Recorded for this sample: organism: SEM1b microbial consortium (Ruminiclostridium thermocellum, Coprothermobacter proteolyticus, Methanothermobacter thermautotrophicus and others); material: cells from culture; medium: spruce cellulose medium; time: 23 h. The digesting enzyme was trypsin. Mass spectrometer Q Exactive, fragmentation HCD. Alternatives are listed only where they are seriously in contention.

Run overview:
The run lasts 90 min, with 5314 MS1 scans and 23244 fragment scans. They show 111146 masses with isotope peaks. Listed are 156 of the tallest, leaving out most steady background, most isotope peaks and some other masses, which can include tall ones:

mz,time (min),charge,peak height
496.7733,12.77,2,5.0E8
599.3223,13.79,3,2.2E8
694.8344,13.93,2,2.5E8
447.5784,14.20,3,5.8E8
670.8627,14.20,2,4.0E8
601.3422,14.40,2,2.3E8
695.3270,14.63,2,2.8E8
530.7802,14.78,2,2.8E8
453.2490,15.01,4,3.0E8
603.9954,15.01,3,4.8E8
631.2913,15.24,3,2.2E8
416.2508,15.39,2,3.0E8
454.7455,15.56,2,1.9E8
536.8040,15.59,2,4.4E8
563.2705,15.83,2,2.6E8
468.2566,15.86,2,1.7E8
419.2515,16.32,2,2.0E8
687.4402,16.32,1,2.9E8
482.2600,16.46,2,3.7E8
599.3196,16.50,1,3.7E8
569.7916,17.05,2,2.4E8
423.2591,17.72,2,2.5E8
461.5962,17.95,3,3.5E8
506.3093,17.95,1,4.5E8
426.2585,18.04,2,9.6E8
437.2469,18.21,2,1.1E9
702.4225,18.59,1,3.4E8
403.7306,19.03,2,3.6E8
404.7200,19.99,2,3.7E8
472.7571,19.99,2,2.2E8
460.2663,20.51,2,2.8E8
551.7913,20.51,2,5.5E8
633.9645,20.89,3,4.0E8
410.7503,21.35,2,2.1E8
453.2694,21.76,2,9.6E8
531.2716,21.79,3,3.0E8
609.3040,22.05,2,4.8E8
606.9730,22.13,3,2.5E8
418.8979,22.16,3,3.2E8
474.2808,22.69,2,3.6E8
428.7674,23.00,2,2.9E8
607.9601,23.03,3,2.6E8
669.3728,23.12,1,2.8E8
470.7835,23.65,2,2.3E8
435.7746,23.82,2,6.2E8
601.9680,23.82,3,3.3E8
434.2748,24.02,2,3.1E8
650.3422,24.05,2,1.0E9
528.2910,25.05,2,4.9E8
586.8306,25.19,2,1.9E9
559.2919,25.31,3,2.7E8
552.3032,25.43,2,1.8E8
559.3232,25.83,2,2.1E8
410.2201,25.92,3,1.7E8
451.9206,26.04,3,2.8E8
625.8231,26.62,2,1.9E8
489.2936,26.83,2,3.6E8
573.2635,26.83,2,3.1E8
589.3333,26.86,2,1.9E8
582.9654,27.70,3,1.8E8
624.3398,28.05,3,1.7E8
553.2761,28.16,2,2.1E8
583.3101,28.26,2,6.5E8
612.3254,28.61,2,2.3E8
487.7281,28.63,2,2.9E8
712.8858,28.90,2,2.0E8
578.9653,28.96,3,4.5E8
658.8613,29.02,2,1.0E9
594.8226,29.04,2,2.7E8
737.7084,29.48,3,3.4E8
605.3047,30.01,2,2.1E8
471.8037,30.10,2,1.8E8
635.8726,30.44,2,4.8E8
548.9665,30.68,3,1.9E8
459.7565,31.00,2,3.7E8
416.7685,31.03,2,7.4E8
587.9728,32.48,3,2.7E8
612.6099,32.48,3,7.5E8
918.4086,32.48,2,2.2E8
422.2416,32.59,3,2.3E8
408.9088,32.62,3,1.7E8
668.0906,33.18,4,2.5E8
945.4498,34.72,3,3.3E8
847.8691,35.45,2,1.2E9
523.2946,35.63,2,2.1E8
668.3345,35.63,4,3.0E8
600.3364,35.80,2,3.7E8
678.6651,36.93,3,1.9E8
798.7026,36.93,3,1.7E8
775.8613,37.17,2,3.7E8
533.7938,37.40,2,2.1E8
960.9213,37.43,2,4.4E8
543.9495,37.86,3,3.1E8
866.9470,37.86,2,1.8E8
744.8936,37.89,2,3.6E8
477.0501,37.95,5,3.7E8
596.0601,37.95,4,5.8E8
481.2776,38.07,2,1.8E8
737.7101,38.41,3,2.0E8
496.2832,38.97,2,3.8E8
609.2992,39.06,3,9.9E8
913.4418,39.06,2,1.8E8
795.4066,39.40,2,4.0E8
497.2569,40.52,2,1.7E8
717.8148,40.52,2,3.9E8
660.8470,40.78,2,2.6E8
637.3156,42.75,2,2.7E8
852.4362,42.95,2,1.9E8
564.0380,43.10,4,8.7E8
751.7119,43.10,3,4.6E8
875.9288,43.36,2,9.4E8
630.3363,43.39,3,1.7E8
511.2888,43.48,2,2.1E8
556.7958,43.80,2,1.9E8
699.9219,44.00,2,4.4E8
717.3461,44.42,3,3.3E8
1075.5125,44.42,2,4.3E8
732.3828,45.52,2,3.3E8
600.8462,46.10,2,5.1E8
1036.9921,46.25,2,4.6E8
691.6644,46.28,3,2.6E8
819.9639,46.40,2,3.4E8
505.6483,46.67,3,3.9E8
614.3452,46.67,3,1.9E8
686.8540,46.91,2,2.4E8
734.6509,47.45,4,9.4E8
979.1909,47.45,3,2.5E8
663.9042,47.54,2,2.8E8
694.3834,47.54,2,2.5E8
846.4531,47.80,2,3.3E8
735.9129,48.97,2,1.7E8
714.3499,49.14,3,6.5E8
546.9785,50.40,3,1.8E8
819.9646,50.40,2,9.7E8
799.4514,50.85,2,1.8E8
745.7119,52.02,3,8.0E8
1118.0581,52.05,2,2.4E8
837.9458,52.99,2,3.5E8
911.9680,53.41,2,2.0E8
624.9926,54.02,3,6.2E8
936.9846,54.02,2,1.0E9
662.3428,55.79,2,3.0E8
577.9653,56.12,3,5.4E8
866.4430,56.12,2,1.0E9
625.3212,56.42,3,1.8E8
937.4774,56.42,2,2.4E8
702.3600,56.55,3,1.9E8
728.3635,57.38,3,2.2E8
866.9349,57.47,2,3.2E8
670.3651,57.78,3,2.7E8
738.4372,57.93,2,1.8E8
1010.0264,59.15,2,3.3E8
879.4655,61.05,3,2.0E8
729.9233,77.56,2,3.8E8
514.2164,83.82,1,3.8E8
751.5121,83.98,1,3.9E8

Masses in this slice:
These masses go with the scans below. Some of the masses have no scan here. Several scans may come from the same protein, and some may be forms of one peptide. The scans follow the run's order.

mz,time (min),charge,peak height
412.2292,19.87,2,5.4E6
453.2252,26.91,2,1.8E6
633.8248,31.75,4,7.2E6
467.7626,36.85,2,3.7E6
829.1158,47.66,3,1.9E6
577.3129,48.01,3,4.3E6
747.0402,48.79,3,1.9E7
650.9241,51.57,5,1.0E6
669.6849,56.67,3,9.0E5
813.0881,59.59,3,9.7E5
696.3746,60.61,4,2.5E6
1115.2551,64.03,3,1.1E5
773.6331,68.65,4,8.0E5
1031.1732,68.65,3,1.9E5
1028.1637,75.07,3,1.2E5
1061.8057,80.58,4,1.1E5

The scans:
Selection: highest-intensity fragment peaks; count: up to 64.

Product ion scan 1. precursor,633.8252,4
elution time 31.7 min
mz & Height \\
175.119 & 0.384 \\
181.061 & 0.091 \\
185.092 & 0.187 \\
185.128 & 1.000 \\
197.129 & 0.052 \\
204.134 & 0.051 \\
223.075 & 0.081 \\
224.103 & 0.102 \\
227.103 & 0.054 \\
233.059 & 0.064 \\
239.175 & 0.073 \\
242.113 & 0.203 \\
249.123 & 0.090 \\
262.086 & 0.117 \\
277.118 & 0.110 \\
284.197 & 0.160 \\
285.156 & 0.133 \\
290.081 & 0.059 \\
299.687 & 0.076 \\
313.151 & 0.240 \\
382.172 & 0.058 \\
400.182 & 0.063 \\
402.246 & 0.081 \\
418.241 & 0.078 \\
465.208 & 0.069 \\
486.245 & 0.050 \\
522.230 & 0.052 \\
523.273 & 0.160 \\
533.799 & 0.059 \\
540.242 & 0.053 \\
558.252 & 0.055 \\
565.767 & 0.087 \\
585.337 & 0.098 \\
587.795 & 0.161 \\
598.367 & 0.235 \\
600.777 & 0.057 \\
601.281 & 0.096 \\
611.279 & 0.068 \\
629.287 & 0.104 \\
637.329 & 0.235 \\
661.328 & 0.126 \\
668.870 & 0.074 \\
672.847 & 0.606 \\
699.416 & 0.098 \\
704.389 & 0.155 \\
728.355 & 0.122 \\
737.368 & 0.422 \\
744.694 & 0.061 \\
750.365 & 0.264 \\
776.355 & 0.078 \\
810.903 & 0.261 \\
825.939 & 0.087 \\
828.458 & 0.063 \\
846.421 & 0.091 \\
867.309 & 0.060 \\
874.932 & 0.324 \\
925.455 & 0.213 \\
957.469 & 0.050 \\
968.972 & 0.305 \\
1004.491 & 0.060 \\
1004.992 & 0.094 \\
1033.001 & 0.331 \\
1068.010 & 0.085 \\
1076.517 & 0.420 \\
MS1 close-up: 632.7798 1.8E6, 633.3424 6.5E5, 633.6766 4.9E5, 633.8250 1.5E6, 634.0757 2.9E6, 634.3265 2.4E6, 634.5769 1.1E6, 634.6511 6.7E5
Matched peaks:
mz,ion
175.119,y1
185.092,internal-PS
185.128,b2
197.129,internal-VP
224.103,internal-PSG-H2O
242.113,internal-PSG
249.123,internal-FE-CO
277.118,internal-FE
284.197,b3
313.151,internal-PSGA
400.182,internal-PSGAS
523.273,y8^2
587.795,y9^2
637.329,y10^2
661.328,y5
672.847,y11^2
737.368,y12^2
750.365,y21^3
776.355,y6
810.903,y13^2
846.421,y14^2
874.932,y15^2
925.455,y16^2
968.972,y17^2
1004.491,y18^2
1004.992,y18^2 13C
1033.001,y19^2
1068.010,y20-NH3^2
1076.517,y20^2
Proposed peptides: {"ALVPSGASTGAFEAVELRDGDK[+57.0215]ER": "55%", "ALVPSGASTGAFEAVELRDGD[+57.0215]KER": "10%", "ALVPSGASTGAFEAVELRDGDKE[+57.0215]R": "10%"}
From: Enolase (eno, A0A1H3A0H0, Tepidimicrobium xylanilyticum), if the peptide is right

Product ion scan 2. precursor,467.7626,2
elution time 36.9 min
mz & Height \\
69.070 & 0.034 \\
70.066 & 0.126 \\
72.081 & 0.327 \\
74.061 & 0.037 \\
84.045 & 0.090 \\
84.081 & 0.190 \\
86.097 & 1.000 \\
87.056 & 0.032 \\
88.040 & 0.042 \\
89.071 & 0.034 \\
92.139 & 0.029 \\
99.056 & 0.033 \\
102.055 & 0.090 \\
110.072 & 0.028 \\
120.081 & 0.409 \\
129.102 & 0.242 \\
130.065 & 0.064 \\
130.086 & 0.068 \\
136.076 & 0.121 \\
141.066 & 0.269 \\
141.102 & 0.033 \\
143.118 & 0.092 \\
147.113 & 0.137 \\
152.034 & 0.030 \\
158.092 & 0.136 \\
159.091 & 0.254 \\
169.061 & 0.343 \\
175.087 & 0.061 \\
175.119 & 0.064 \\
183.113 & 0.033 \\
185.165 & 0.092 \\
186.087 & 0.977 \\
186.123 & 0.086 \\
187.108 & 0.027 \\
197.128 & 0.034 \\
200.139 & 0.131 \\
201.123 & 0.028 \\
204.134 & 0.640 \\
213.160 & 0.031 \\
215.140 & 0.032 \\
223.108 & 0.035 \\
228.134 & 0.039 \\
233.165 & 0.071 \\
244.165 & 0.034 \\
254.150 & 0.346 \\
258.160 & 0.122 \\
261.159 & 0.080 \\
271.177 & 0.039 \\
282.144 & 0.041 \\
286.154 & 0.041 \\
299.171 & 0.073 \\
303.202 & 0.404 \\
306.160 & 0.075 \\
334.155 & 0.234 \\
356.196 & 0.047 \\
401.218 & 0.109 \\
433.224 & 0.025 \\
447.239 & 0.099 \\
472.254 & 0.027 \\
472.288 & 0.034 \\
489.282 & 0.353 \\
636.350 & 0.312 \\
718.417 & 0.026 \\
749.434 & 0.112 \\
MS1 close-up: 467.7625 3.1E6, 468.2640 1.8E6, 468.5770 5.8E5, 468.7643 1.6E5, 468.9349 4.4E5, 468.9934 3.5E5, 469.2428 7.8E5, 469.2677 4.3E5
Matched peaks:
mz,ion
72.081,imm. V
84.081,imm. K-NH3
86.097,imm. L/I
87.056,imm. N
120.081,imm. F
129.102,y1-H2O
130.086,y1-NH3
147.113,y1
158.092,a2
159.091,imm. W
169.061,b2-NH3
186.087,b2
186.123,y2-H2O
187.108,y2-NH3
200.139,internal-NI-CO
204.134,y2
228.134,internal-NI
233.165,internal-IF-CO
258.160,internal-WV-CO
261.159,internal-IF
271.177,a3
282.144,b3-NH3
286.154,internal-WV
299.171,b3
303.202,y3
306.160,internal-FW-CO
334.155,internal-FW
433.224,internal-FWV
447.239,internal-IFW
472.254,y4-NH3
489.282,y4
636.350,y5
749.434,y6
Proposed peptides: {"ANIFWVGK": "99%"}
From: sulfate adenylyltransferase (Cthe_2537, A3DIG0, Acetivibrio thermocellus)

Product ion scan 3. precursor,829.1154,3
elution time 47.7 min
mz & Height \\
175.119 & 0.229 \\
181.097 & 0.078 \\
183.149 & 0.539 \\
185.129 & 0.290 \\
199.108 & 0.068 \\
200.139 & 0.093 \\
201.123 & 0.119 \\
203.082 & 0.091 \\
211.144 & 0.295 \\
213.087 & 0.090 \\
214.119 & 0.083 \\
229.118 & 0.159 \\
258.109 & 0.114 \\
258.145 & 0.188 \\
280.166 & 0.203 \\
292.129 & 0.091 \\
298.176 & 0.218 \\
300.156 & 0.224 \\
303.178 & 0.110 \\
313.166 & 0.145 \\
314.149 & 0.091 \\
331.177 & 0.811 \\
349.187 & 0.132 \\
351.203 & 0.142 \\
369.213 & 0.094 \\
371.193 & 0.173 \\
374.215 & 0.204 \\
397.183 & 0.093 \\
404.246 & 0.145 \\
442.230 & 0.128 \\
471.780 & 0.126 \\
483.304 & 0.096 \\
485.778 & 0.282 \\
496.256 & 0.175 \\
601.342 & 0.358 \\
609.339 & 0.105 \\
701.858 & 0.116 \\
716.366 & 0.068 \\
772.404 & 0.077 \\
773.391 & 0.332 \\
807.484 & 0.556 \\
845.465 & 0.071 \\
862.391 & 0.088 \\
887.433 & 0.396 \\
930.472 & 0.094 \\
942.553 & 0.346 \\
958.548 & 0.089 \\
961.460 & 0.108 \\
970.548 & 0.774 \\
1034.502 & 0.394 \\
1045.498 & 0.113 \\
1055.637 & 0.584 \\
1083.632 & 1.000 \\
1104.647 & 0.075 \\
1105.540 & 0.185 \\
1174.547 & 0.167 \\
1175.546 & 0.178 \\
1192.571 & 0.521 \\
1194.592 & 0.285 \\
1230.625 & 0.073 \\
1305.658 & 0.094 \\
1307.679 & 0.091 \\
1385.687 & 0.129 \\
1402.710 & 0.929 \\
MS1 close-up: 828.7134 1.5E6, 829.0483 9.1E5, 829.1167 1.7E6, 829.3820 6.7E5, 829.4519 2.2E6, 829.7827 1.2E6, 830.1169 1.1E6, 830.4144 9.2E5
Matched peaks:
mz,ion
175.119,y1
183.149,internal-PI-CO
185.129,internal-IA
201.123,internal-IS
211.144,internal-PI
214.119,b2
280.166,internal-PIS-H2O
298.176,internal-PIS
303.178,y2
369.213,internal-PISA
374.215,y3
404.246,b7^2
483.304,b4
485.778,b8^2
601.342,y5
701.858,y13^2
716.366,y6
773.391,y7
807.484,b7
887.433,y8
942.553,a8
970.548,b8
1034.502,y9
1055.637,a9
1083.632,b9
1105.540,y10
1175.546,y11-NH3
1192.571,y11
1305.658,y12
1385.687,y13-NH3
1402.710,y13
Proposed peptides: {"VNIRPINYIPISAFNGDNIAQR": "99%"}
From: sulfate adenylyltransferase (Cthe_2537, A3DIG0, Acetivibrio thermocellus)

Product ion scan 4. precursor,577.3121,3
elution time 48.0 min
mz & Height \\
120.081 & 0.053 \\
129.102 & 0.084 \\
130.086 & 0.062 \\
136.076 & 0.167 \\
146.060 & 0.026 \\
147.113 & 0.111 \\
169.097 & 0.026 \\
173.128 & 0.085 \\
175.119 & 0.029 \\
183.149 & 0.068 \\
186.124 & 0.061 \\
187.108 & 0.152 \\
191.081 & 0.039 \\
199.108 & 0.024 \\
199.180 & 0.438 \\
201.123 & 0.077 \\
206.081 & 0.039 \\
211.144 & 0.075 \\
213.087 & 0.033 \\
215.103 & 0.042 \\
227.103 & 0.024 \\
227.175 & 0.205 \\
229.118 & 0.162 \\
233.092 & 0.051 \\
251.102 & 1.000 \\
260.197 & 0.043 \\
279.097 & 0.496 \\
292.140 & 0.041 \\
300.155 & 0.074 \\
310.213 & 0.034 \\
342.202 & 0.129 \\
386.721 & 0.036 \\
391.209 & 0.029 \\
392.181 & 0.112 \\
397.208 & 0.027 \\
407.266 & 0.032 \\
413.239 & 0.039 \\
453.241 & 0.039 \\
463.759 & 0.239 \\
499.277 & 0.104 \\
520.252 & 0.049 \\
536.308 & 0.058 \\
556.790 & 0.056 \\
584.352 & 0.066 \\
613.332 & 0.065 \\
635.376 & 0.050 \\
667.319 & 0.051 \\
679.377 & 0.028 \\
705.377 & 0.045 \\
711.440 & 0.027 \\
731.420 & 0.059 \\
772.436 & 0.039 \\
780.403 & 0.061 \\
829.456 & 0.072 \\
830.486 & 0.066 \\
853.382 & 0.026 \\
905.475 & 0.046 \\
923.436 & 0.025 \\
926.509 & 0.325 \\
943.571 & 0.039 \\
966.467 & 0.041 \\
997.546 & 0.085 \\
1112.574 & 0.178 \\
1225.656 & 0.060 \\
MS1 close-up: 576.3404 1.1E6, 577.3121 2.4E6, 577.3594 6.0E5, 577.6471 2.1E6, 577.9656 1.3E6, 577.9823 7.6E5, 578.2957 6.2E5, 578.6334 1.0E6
Matched peaks:
mz,ion
120.081,imm. F
129.102,y1-H2O
130.086,y1-NH3
136.076,imm. Y
147.113,y1
169.097,internal-AP
199.180,internal-II-CO
201.123,internal-ID-CO
227.175,internal-II
229.118,internal-ID
251.102,a2
260.197,y2
279.097,b2
292.140,internal-PGH
300.155,internal-IDA
342.202,internal-IID
386.721,y6^2
391.209,internal-PGHV
392.181,b3
397.208,internal-IDAP
407.266,y3
413.239,internal-IIDA
463.759,y8^2
499.277,y9^2
520.252,internal-PGHVE
536.308,y4
556.790,y10^2
613.332,y11^2
635.376,y5
667.319,internal-PGHVEF
772.436,y6
829.456,y7
926.509,y8
997.546,y9
1112.574,y10
1225.656,y11
Proposed peptides: {"DYIIIDAPGHVEFLK": "99%"}
From: sulfate adenylyltransferase (Cthe_2537, A3DIG0, Acetivibrio thermocellus)

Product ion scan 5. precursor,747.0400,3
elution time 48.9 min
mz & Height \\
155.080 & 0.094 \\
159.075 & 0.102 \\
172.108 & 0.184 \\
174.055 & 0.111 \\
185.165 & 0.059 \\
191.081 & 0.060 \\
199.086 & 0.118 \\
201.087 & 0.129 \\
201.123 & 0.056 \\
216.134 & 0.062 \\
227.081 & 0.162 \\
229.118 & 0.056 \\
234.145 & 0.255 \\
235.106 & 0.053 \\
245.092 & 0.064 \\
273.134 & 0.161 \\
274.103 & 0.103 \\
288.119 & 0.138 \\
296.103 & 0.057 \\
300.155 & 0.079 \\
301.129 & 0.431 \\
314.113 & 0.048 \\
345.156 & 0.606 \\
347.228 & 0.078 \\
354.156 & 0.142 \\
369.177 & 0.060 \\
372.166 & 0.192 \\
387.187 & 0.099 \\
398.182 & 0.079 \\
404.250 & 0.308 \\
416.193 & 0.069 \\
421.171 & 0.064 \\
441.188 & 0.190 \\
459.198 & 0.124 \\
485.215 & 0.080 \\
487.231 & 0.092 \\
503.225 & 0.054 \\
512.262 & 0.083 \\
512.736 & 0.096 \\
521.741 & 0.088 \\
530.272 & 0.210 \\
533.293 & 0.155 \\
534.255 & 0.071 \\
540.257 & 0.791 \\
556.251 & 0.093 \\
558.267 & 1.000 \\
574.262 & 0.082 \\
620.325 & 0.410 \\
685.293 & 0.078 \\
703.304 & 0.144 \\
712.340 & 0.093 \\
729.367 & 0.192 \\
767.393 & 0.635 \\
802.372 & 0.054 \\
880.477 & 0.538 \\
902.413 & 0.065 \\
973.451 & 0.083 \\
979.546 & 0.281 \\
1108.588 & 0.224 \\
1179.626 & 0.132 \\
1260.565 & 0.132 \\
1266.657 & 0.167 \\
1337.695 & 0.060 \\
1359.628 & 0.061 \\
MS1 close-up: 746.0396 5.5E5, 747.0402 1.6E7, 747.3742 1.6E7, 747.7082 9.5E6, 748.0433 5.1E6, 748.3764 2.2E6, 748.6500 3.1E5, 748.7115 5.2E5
Matched peaks: nothing assigned
Proposed peptides: not identified

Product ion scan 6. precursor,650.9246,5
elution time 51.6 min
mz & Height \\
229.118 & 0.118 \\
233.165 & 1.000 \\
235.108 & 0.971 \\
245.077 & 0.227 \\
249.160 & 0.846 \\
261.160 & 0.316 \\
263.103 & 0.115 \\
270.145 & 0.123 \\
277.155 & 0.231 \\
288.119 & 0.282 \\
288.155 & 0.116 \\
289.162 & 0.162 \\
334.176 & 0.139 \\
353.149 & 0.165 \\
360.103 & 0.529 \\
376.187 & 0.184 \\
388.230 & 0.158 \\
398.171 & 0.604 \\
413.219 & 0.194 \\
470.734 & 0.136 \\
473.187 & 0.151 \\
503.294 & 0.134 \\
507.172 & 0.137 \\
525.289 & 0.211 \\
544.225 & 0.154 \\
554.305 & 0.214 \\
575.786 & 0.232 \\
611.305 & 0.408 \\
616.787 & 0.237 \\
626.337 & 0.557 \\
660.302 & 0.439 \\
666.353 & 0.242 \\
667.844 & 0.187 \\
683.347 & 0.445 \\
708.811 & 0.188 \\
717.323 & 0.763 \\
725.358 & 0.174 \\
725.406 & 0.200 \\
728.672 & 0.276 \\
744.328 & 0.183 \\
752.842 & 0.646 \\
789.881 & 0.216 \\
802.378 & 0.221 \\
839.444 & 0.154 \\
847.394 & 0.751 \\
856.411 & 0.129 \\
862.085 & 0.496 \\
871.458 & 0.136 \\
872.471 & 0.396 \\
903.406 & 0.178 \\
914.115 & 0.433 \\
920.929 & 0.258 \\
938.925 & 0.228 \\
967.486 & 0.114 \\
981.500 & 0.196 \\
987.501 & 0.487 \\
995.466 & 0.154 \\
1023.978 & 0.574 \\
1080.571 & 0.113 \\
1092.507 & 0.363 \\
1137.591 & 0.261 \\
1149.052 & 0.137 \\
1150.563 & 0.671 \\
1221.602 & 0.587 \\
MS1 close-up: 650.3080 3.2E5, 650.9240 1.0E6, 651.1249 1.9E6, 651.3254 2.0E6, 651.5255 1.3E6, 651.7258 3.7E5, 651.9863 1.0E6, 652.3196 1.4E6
Matched peaks:
mz,ion
235.108,b2
270.145,internal-SSI-H2O
288.155,internal-SSI
334.176,internal-YLG
398.171,b3
413.219,y6^2
470.734,y7^2
554.305,y4
616.787,y9^2
660.302,y10^2
708.811,y11-NH3^2
717.323,y11^2
728.672,y19^3
744.328,y12-NH3^2
752.842,y12^2
802.378,y13^2
862.085,y23^3
903.406,y15^2
914.115,y25^3
938.925,y16^2
995.466,y17^2
1023.978,y18^2
1092.507,y19^2
1149.052,y20^2
Proposed peptides: {"AYYLGVSSILHGLASDVANSYEDRDEHIR": "99%"}
From: sulfate adenylyltransferase (Cthe_2537, A3DIG0, Acetivibrio thermocellus)

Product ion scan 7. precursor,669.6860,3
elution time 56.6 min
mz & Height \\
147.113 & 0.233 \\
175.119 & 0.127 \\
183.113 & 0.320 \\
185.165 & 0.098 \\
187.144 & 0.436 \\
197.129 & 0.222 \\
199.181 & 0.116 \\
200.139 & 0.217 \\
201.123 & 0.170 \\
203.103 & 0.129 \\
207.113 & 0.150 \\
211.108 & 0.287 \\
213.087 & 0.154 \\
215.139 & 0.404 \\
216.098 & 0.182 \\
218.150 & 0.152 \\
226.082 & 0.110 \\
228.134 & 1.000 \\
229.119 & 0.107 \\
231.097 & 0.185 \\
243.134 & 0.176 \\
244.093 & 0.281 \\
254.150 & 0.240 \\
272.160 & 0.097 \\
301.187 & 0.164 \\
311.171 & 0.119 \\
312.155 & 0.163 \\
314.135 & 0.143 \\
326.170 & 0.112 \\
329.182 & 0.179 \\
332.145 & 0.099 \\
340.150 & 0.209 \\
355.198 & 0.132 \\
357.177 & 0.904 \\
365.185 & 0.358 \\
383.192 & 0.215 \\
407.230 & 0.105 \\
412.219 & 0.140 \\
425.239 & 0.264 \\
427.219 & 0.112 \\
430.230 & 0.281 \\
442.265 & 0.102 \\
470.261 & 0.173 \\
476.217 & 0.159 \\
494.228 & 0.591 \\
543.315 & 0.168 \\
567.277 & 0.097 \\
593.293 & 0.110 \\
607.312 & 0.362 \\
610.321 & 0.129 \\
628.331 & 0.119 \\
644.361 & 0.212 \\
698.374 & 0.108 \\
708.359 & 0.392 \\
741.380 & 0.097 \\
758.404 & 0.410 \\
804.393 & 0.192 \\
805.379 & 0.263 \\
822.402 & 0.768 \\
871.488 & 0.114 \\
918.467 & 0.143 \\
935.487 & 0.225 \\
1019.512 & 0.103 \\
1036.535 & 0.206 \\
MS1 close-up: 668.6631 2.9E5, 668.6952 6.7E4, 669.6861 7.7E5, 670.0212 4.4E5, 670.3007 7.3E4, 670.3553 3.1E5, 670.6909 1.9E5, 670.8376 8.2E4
Matched peaks:
mz,ion
147.113,y1
187.144,internal-TL-CO
197.129,internal-TL-H2O
200.139,a2
201.123,y2-NH3
203.103,internal-TE-CO
211.108,b2-NH3
213.087,internal-TE-H2O
215.139,internal-TL
216.098,internal-NT
218.150,y2
228.134,b2
231.097,internal-TE
243.134,internal-Q[+0.9840]I
244.093,internal-NQ[+0.9840]
254.150,internal-IGT-H2O
272.160,internal-IGT
301.187,y3-CH4SO
314.135,internal-TET-H2O
329.182,a3
332.145,internal-TET
340.150,b3-NH3
357.177,b3
365.185,y3
430.230,y4-CH4SO
442.265,a4
470.261,b4
476.217,y4-H2O
494.228,y4
543.315,y5-CH4SO
607.312,y5
610.321,b6-H2O
628.331,b6
644.361,y6-CH4SO
708.359,y6
758.404,y7-CH4SO
804.393,y7-H2O
805.379,y7-NH3
822.402,y7
871.488,y8-CH4SO
918.467,y8-NH3
935.487,y8
1019.512,y9-NH3
1036.535,y9
Proposed peptides: {"LNQ[+0.9840]IGTLTETLNTIEM[+15.9949]AK": "95%"}
From: Enolase (eno, A0A1H3A0H0, Tepidimicrobium xylanilyticum)

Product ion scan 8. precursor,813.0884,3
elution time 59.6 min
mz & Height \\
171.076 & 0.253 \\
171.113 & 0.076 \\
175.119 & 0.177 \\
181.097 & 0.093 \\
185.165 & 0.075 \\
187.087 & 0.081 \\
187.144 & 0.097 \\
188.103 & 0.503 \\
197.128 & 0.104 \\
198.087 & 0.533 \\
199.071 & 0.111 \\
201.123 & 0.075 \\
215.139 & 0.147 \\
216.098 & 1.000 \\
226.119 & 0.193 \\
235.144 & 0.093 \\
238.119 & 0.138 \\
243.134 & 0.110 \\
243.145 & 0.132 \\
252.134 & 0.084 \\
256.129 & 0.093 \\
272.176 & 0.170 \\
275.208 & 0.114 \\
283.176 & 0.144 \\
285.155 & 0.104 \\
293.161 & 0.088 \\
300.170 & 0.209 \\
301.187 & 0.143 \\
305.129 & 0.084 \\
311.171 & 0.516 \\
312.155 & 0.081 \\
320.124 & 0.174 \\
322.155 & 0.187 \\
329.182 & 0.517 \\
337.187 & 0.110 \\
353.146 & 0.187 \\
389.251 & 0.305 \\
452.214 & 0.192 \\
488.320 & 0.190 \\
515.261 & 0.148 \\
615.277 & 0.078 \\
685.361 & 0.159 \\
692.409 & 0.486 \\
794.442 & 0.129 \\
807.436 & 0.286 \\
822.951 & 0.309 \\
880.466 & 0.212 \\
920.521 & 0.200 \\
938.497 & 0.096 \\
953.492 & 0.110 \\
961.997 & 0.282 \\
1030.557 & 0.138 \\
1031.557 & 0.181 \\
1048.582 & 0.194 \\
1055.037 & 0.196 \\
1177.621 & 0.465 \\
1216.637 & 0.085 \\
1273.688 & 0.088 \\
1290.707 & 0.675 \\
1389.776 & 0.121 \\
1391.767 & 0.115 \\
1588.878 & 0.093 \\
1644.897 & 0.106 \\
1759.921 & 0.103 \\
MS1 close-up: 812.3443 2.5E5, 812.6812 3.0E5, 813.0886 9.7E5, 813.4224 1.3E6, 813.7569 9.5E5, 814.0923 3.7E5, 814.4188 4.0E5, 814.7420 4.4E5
Matched peaks:
mz,ion
187.144,internal-TL-CO
188.103,a2
197.128,internal-TL-H2O
198.087,b2-H2O
199.071,b2-NH3
201.123,internal-TV
215.139,internal-TL
216.098,b2
238.119,internal-GPT-H2O
243.134,internal-LE
243.145,internal-NK
256.129,internal-GPT
272.176,internal-LW-CO
275.208,y2
300.170,internal-LW
301.187,a3
311.171,b3-H2O
312.155,b3-NH3
320.124,internal-DGF
329.182,b3
389.251,y3
488.320,y4
515.261,b4
692.409,y6
794.442,y14^2
807.436,y7
822.951,y15^2
880.466,y16^2
920.521,y8
953.492,y17-NH3^2
961.997,y17^2
1031.557,y9-NH3
1048.582,y9
1055.037,y18^2
1177.621,y10
1273.688,y11-NH3
1290.707,y11
1389.776,y12
1644.897,y15
1759.921,y16
Proposed peptides: {"NTLWYDGPTVLEQLDGFVNKK": "99%"}
From: sulfate adenylyltransferase (Cthe_2537, A3DIG0, Acetivibrio thermocellus)

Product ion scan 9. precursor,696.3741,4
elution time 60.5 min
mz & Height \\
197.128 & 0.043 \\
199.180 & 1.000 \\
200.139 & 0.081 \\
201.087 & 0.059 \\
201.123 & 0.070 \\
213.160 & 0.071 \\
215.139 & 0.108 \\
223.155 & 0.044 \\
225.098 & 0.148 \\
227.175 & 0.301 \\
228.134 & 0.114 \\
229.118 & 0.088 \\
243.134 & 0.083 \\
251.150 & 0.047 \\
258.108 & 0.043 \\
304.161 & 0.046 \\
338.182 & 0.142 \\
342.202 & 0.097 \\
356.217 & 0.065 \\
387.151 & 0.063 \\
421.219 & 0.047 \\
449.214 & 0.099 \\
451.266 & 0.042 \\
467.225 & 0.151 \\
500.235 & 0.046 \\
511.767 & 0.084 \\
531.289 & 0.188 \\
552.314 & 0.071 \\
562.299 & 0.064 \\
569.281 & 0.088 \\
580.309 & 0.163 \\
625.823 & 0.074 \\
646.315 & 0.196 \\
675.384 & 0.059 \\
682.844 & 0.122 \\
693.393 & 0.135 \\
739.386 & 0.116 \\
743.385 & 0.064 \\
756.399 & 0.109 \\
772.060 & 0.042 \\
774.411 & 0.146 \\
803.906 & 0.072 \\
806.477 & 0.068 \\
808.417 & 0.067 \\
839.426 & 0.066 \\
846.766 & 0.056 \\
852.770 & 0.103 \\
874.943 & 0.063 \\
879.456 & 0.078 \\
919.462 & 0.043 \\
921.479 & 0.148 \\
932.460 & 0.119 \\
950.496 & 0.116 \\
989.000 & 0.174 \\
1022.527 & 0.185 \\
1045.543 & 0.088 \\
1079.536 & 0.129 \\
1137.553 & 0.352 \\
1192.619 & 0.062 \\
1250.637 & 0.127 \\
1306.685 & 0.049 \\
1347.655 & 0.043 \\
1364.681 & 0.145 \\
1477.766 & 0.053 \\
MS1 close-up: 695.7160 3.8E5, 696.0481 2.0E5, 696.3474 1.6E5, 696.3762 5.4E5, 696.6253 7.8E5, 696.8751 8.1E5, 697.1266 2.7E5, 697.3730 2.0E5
Matched peaks:
mz,ion
199.180,a2
200.139,internal-LN-CO
201.087,internal-AE
201.123,internal-IS
215.139,internal-IE-CO
223.155,internal-HI-CO
225.098,internal-SH
227.175,b2
228.134,internal-LN
229.118,internal-ID
243.134,internal-IE
251.150,internal-HI
258.108,internal-DAA
304.161,y2
338.182,internal-ISH
342.202,internal-IID
356.217,b3
387.151,internal-DAAE
451.266,internal-ISHI
467.225,internal-EISH
511.767,y8^2
531.289,y4
569.281,y9^2
625.823,y10^2
646.315,y5
675.384,b6-H2O
682.844,y11^2
693.393,b6
739.386,y12^2
756.399,y6-H2O
772.060,y20^3
774.411,y6
803.906,y13^2
806.477,b7
839.426,y14^2
852.770,y22^3
874.943,y15^2
921.479,y7
932.460,y16^2
989.000,y17^2
1022.527,y8
1045.543,y18^2
1137.553,y9
1250.637,y10
1347.655,y11-NH3
1364.681,y11
1477.766,y12
Proposed peptides: {"LIEISHIIDAAELNIDTFKDQVER": "99%"}
From: sulfate adenylyltransferase (Cthe_2537, A3DIG0, Acetivibrio thermocellus)

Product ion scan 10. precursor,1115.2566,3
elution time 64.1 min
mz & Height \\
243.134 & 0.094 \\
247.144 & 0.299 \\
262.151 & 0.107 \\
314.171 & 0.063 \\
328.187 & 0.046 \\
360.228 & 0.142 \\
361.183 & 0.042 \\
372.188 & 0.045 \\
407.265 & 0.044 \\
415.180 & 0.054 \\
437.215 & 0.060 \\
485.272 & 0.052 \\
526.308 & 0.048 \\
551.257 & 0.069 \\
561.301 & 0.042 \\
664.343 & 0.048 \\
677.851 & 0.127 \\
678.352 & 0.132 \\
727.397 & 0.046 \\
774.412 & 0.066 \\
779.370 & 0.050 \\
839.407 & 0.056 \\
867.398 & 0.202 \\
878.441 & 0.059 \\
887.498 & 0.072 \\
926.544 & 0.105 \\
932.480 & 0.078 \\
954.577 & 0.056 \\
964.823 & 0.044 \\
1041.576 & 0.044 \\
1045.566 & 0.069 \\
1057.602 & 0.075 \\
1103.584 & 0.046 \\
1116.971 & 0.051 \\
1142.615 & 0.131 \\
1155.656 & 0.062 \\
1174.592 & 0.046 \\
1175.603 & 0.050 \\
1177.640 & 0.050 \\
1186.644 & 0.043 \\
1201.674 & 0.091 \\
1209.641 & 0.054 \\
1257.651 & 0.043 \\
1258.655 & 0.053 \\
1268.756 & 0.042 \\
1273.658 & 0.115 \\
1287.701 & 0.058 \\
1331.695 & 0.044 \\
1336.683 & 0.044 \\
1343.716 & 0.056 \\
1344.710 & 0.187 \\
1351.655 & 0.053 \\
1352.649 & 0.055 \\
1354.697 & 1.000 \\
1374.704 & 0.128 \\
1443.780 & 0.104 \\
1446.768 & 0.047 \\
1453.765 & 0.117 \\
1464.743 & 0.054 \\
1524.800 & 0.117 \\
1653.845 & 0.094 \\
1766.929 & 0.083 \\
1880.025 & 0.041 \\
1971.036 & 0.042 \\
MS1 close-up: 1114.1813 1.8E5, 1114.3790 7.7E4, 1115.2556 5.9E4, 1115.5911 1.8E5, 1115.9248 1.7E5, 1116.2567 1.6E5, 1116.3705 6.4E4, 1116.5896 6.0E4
Matched peaks:
mz,ion
243.134,internal-EI
247.144,b2
314.171,internal-LEA
328.187,internal-IVD
360.228,b3
526.308,y4
677.851,y12^2
678.352,y12^2 13C
926.544,y8
1041.576,y9
1045.566,y20-NH3^2
1142.615,y10
1257.651,y11
1258.655,y11 13C
1336.683,y12-H2O
1351.655,b13
1352.649,b13 13C
1354.697,y12
1453.765,y13
1464.743,b14
1524.800,y14
1653.845,y15
1766.929,y16
1880.025,y17
Proposed peptides: {"FVIVDNYEISGGGIILEAVPDTDSSLLTHIR": "90%"}
From: sulfate adenylyltransferase (Cthe_2537, A3DIG0, Acetivibrio thermocellus)

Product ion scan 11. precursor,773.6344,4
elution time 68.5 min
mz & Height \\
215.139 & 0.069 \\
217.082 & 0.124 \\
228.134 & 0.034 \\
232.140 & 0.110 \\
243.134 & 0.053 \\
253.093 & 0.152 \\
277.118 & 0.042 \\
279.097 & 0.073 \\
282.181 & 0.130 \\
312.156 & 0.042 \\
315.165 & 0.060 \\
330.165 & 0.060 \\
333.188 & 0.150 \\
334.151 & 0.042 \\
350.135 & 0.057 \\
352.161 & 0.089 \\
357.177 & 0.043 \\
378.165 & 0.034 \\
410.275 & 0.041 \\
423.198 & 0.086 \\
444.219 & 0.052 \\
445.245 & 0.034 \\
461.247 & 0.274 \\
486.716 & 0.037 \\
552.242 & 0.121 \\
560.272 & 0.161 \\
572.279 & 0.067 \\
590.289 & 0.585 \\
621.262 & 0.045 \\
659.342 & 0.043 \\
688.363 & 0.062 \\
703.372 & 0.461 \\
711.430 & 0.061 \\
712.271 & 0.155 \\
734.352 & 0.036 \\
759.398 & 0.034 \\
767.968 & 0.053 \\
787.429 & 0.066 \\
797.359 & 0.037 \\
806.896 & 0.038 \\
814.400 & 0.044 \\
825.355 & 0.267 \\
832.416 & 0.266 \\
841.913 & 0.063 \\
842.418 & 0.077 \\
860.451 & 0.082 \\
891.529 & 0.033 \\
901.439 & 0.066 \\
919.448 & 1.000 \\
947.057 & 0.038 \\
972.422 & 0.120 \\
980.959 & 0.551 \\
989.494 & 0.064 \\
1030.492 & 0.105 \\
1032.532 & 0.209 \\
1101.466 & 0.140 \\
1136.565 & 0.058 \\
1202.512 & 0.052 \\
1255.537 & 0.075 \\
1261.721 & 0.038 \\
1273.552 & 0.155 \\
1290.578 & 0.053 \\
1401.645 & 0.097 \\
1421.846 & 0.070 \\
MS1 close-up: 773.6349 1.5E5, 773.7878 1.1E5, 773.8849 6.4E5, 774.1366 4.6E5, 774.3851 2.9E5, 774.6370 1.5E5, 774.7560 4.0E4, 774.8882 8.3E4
Matched peaks:
mz,ion
215.139,internal-EI-CO
217.082,internal-SE
232.140,y2
243.134,internal-EI
253.093,b2
277.118,internal-FE
279.097,internal-YD
282.181,internal-PIA
312.156,internal-ISE-H2O
330.165,internal-ISE
333.188,y3
334.151,b3-H2O
350.135,internal-AYD
352.161,b3
378.165,internal-FET
410.275,internal-AKPI
423.198,b4
444.219,y4-NH3
445.245,internal-PIAY
461.247,y4
486.716,b8^2
552.242,b5
560.272,internal-PIAYD
572.279,y5-H2O
590.289,y5
659.342,internal-PIAYDV
703.372,y6
712.271,b6
797.359,a7
814.400,y7-H2O
825.355,b7
832.416,y7
841.913,b15^2
842.418,b15^2 13C
901.439,y8-H2O
919.448,y8
972.422,b8
980.959,b17^2
1030.492,b18^2
1032.532,y9
1101.466,b9
1202.512,b10
1255.537,b11-H2O
1273.552,b11
1401.645,b12
Proposed peptides: {"HDVAEC[+57.0215]IFETAKPIAYDVISEIEQTGR": "99%"}
From: sulfate adenylyltransferase (Cthe_2537, A3DIG0, Acetivibrio thermocellus)

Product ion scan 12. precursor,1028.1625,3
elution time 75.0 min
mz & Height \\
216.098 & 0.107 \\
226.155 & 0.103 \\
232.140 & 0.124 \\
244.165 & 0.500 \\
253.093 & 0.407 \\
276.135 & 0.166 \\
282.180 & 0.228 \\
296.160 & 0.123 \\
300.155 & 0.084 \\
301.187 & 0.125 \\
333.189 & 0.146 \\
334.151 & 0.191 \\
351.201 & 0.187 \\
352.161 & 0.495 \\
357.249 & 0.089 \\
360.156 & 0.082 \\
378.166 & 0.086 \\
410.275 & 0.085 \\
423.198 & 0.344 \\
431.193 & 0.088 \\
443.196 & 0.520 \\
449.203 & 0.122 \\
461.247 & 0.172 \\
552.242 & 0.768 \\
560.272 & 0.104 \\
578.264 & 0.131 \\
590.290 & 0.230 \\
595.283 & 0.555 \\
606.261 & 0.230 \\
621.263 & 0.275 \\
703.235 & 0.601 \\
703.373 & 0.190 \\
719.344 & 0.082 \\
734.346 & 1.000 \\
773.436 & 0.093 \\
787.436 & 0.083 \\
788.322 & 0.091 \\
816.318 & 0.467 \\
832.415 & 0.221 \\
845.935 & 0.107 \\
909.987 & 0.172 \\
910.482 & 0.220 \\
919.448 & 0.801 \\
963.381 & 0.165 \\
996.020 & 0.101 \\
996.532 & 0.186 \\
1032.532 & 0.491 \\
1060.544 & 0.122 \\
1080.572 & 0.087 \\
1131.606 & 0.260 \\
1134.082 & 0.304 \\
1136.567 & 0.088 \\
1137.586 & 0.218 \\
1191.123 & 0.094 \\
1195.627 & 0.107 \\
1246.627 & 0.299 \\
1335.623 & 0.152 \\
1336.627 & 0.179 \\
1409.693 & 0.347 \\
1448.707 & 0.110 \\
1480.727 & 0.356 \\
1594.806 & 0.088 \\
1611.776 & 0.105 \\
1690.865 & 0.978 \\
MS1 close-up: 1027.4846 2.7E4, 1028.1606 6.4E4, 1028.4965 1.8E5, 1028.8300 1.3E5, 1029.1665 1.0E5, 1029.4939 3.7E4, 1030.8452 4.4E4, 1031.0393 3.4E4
Relative to scan 11, the neutral mass is about 9.04 Da lighter. Recurring here: scan 11's y2, y3, y4, y5, y6, y7, y8 and y9. Moved by the same mass: scan 11's b6 to 703.235, b7 to 816.318, b8 to 963.381.
Matched peaks:
mz,ion
226.155,internal-KP
232.140,y2
253.093,b2
282.180,internal-PIA
300.155,internal-VAE
301.187,internal-TAK
333.189,y3
334.151,b3-H2O
352.161,b3
360.156,internal-FET-H2O
378.166,internal-FET
410.275,internal-AKPI
423.198,b4
449.203,internal-FETA
461.247,y4
552.242,b5
560.272,internal-PIAYD
590.290,y5
703.235,b6
703.373,y6
788.322,a7
816.318,b7
832.415,y7
845.935,y15^2
909.987,y16^2
910.482,y16^2 13C
919.448,y8
963.381,b8
996.020,y18^2
1032.532,y9
1060.544,y19^2
1131.606,y10
1134.082,y20^2
1246.627,y11
1409.693,y12
1480.727,y13
1690.865,y15
Proposed peptides: {"HDVAEC[+47.9847]IFETAKPIAYDVISEIEQTGR": "90%"}
From: sulfate adenylyltransferase (Cthe_2537, A3DIG0, Acetivibrio thermocellus)

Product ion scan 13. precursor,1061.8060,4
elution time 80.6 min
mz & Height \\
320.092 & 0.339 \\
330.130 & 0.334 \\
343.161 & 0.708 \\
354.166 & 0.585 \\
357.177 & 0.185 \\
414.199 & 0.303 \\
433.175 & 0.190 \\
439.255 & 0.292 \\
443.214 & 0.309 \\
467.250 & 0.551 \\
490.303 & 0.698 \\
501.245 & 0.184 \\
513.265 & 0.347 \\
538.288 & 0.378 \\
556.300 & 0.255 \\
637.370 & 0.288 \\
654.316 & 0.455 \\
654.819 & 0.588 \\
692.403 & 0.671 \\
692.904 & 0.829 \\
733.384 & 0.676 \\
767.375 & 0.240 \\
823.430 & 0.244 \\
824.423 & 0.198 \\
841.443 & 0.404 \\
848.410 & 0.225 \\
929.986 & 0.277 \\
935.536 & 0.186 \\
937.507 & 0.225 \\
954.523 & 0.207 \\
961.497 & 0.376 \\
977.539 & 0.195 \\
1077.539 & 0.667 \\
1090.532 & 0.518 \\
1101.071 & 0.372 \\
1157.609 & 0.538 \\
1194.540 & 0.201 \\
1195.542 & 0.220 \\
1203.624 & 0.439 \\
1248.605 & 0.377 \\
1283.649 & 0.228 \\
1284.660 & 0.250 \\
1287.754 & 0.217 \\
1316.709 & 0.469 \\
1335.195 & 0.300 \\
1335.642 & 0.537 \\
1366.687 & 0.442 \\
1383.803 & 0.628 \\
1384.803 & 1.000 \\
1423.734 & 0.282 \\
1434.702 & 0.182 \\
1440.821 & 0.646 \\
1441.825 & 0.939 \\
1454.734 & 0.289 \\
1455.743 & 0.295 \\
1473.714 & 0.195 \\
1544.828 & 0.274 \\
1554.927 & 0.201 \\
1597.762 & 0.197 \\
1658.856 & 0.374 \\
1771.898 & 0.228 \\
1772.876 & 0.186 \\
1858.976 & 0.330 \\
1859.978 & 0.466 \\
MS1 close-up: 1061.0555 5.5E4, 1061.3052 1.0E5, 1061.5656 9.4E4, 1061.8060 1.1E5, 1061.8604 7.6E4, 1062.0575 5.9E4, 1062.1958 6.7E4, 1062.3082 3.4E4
Matched peaks:
mz,ion
733.384,y7
848.410,y8
961.497,y9
1090.532,y10
1157.609,y21-H2O^2
1203.624,y11
1316.709,y12
1454.734,b27-H2O^2
Proposed peptides: {"AVDNVNNIIAEEIIGMDVFDQVGIDKLLIELDGTENKGK as its M+2 isotope": "30%", "AVDN[+0.9840]VNNIIAEEIIGMDVFDQVGIDKLLIELDGTENKGK as its M+1 isotope": "10%", "AVDNVN[+0.9840]NIIAEEIIGMDVFDQVGIDKLLIELDGTENKGK as its M+1 isotope": "10%", "AVDNVNN[+0.9840]IIAEEIIGMDVFDQVGIDKLLIELDGTENKGK as its M+1 isotope": "10%"}
From: Enolase (eno, A0A1H3A0H0, Tepidimicrobium xylanilyticum), if the peptide is right

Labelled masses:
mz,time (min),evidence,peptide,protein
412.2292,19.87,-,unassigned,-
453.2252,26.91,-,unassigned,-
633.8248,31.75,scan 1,ALVPSGASTGAFEAVELRDGDK[+57.0215]ER (uncertain),"eno, if the peptide is right"
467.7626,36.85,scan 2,ANIFWVGK,sulfate adenylyltransferase (A3DIG0)
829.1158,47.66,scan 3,VNIRPINYIPISAFNGDNIAQR,sulfate adenylyltransferase (A3DIG0)
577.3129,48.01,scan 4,DYIIIDAPGHVEFLK,sulfate adenylyltransferase (A3DIG0)
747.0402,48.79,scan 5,unassigned,-
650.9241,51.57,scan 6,AYYLGVSSILHGLASDVANSYEDRDEHIR,sulfate adenylyltransferase (A3DIG0)
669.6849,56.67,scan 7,LNQ[+0.9840]IGTLTETLNTIEM[+15.9949]AK,eno
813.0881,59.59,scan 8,NTLWYDGPTVLEQLDGFVNKK,sulfate adenylyltransferase (A3DIG0)
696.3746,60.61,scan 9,LIEISHIIDAAELNIDTFKDQVER,sulfate adenylyltransferase (A3DIG0)
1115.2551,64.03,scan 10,FVIVDNYEISGGGIILEAVPDTDSSLLTHIR,sulfate adenylyltransferase (A3DIG0)
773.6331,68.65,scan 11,HDVAEC[+57.0215]IFETAKPIAYDVISEIEQTGR,sulfate adenylyltransferase (A3DIG0)
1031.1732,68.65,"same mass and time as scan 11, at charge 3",HDVAEC[+57.0215]IFETAKPIAYDVISEIEQTGR,sulfate adenylyltransferase (A3DIG0)
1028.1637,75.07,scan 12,HDVAEC[+47.9847]IFETAKPIAYDVISEIEQTGR,sulfate adenylyltransferase (A3DIG0)
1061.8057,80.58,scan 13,AVDNVNNIIAEEIIGMDVFDQVGIDKLLIELDGTENKGK as its M+2 isotope (only a guess),"eno, if the peptide is right"

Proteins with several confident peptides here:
- Scans 2, 3, 4, 6, 8, 9, 10, 11 and 12: 8 peptides of sulfate adenylyltransferase (Cthe_2537, A3DIG0, Acetivibrio thermocellus). These scans cover residues 84-98, 170-191, 194-214, 319-326, 348-429 and 487-515 of its 599 residues.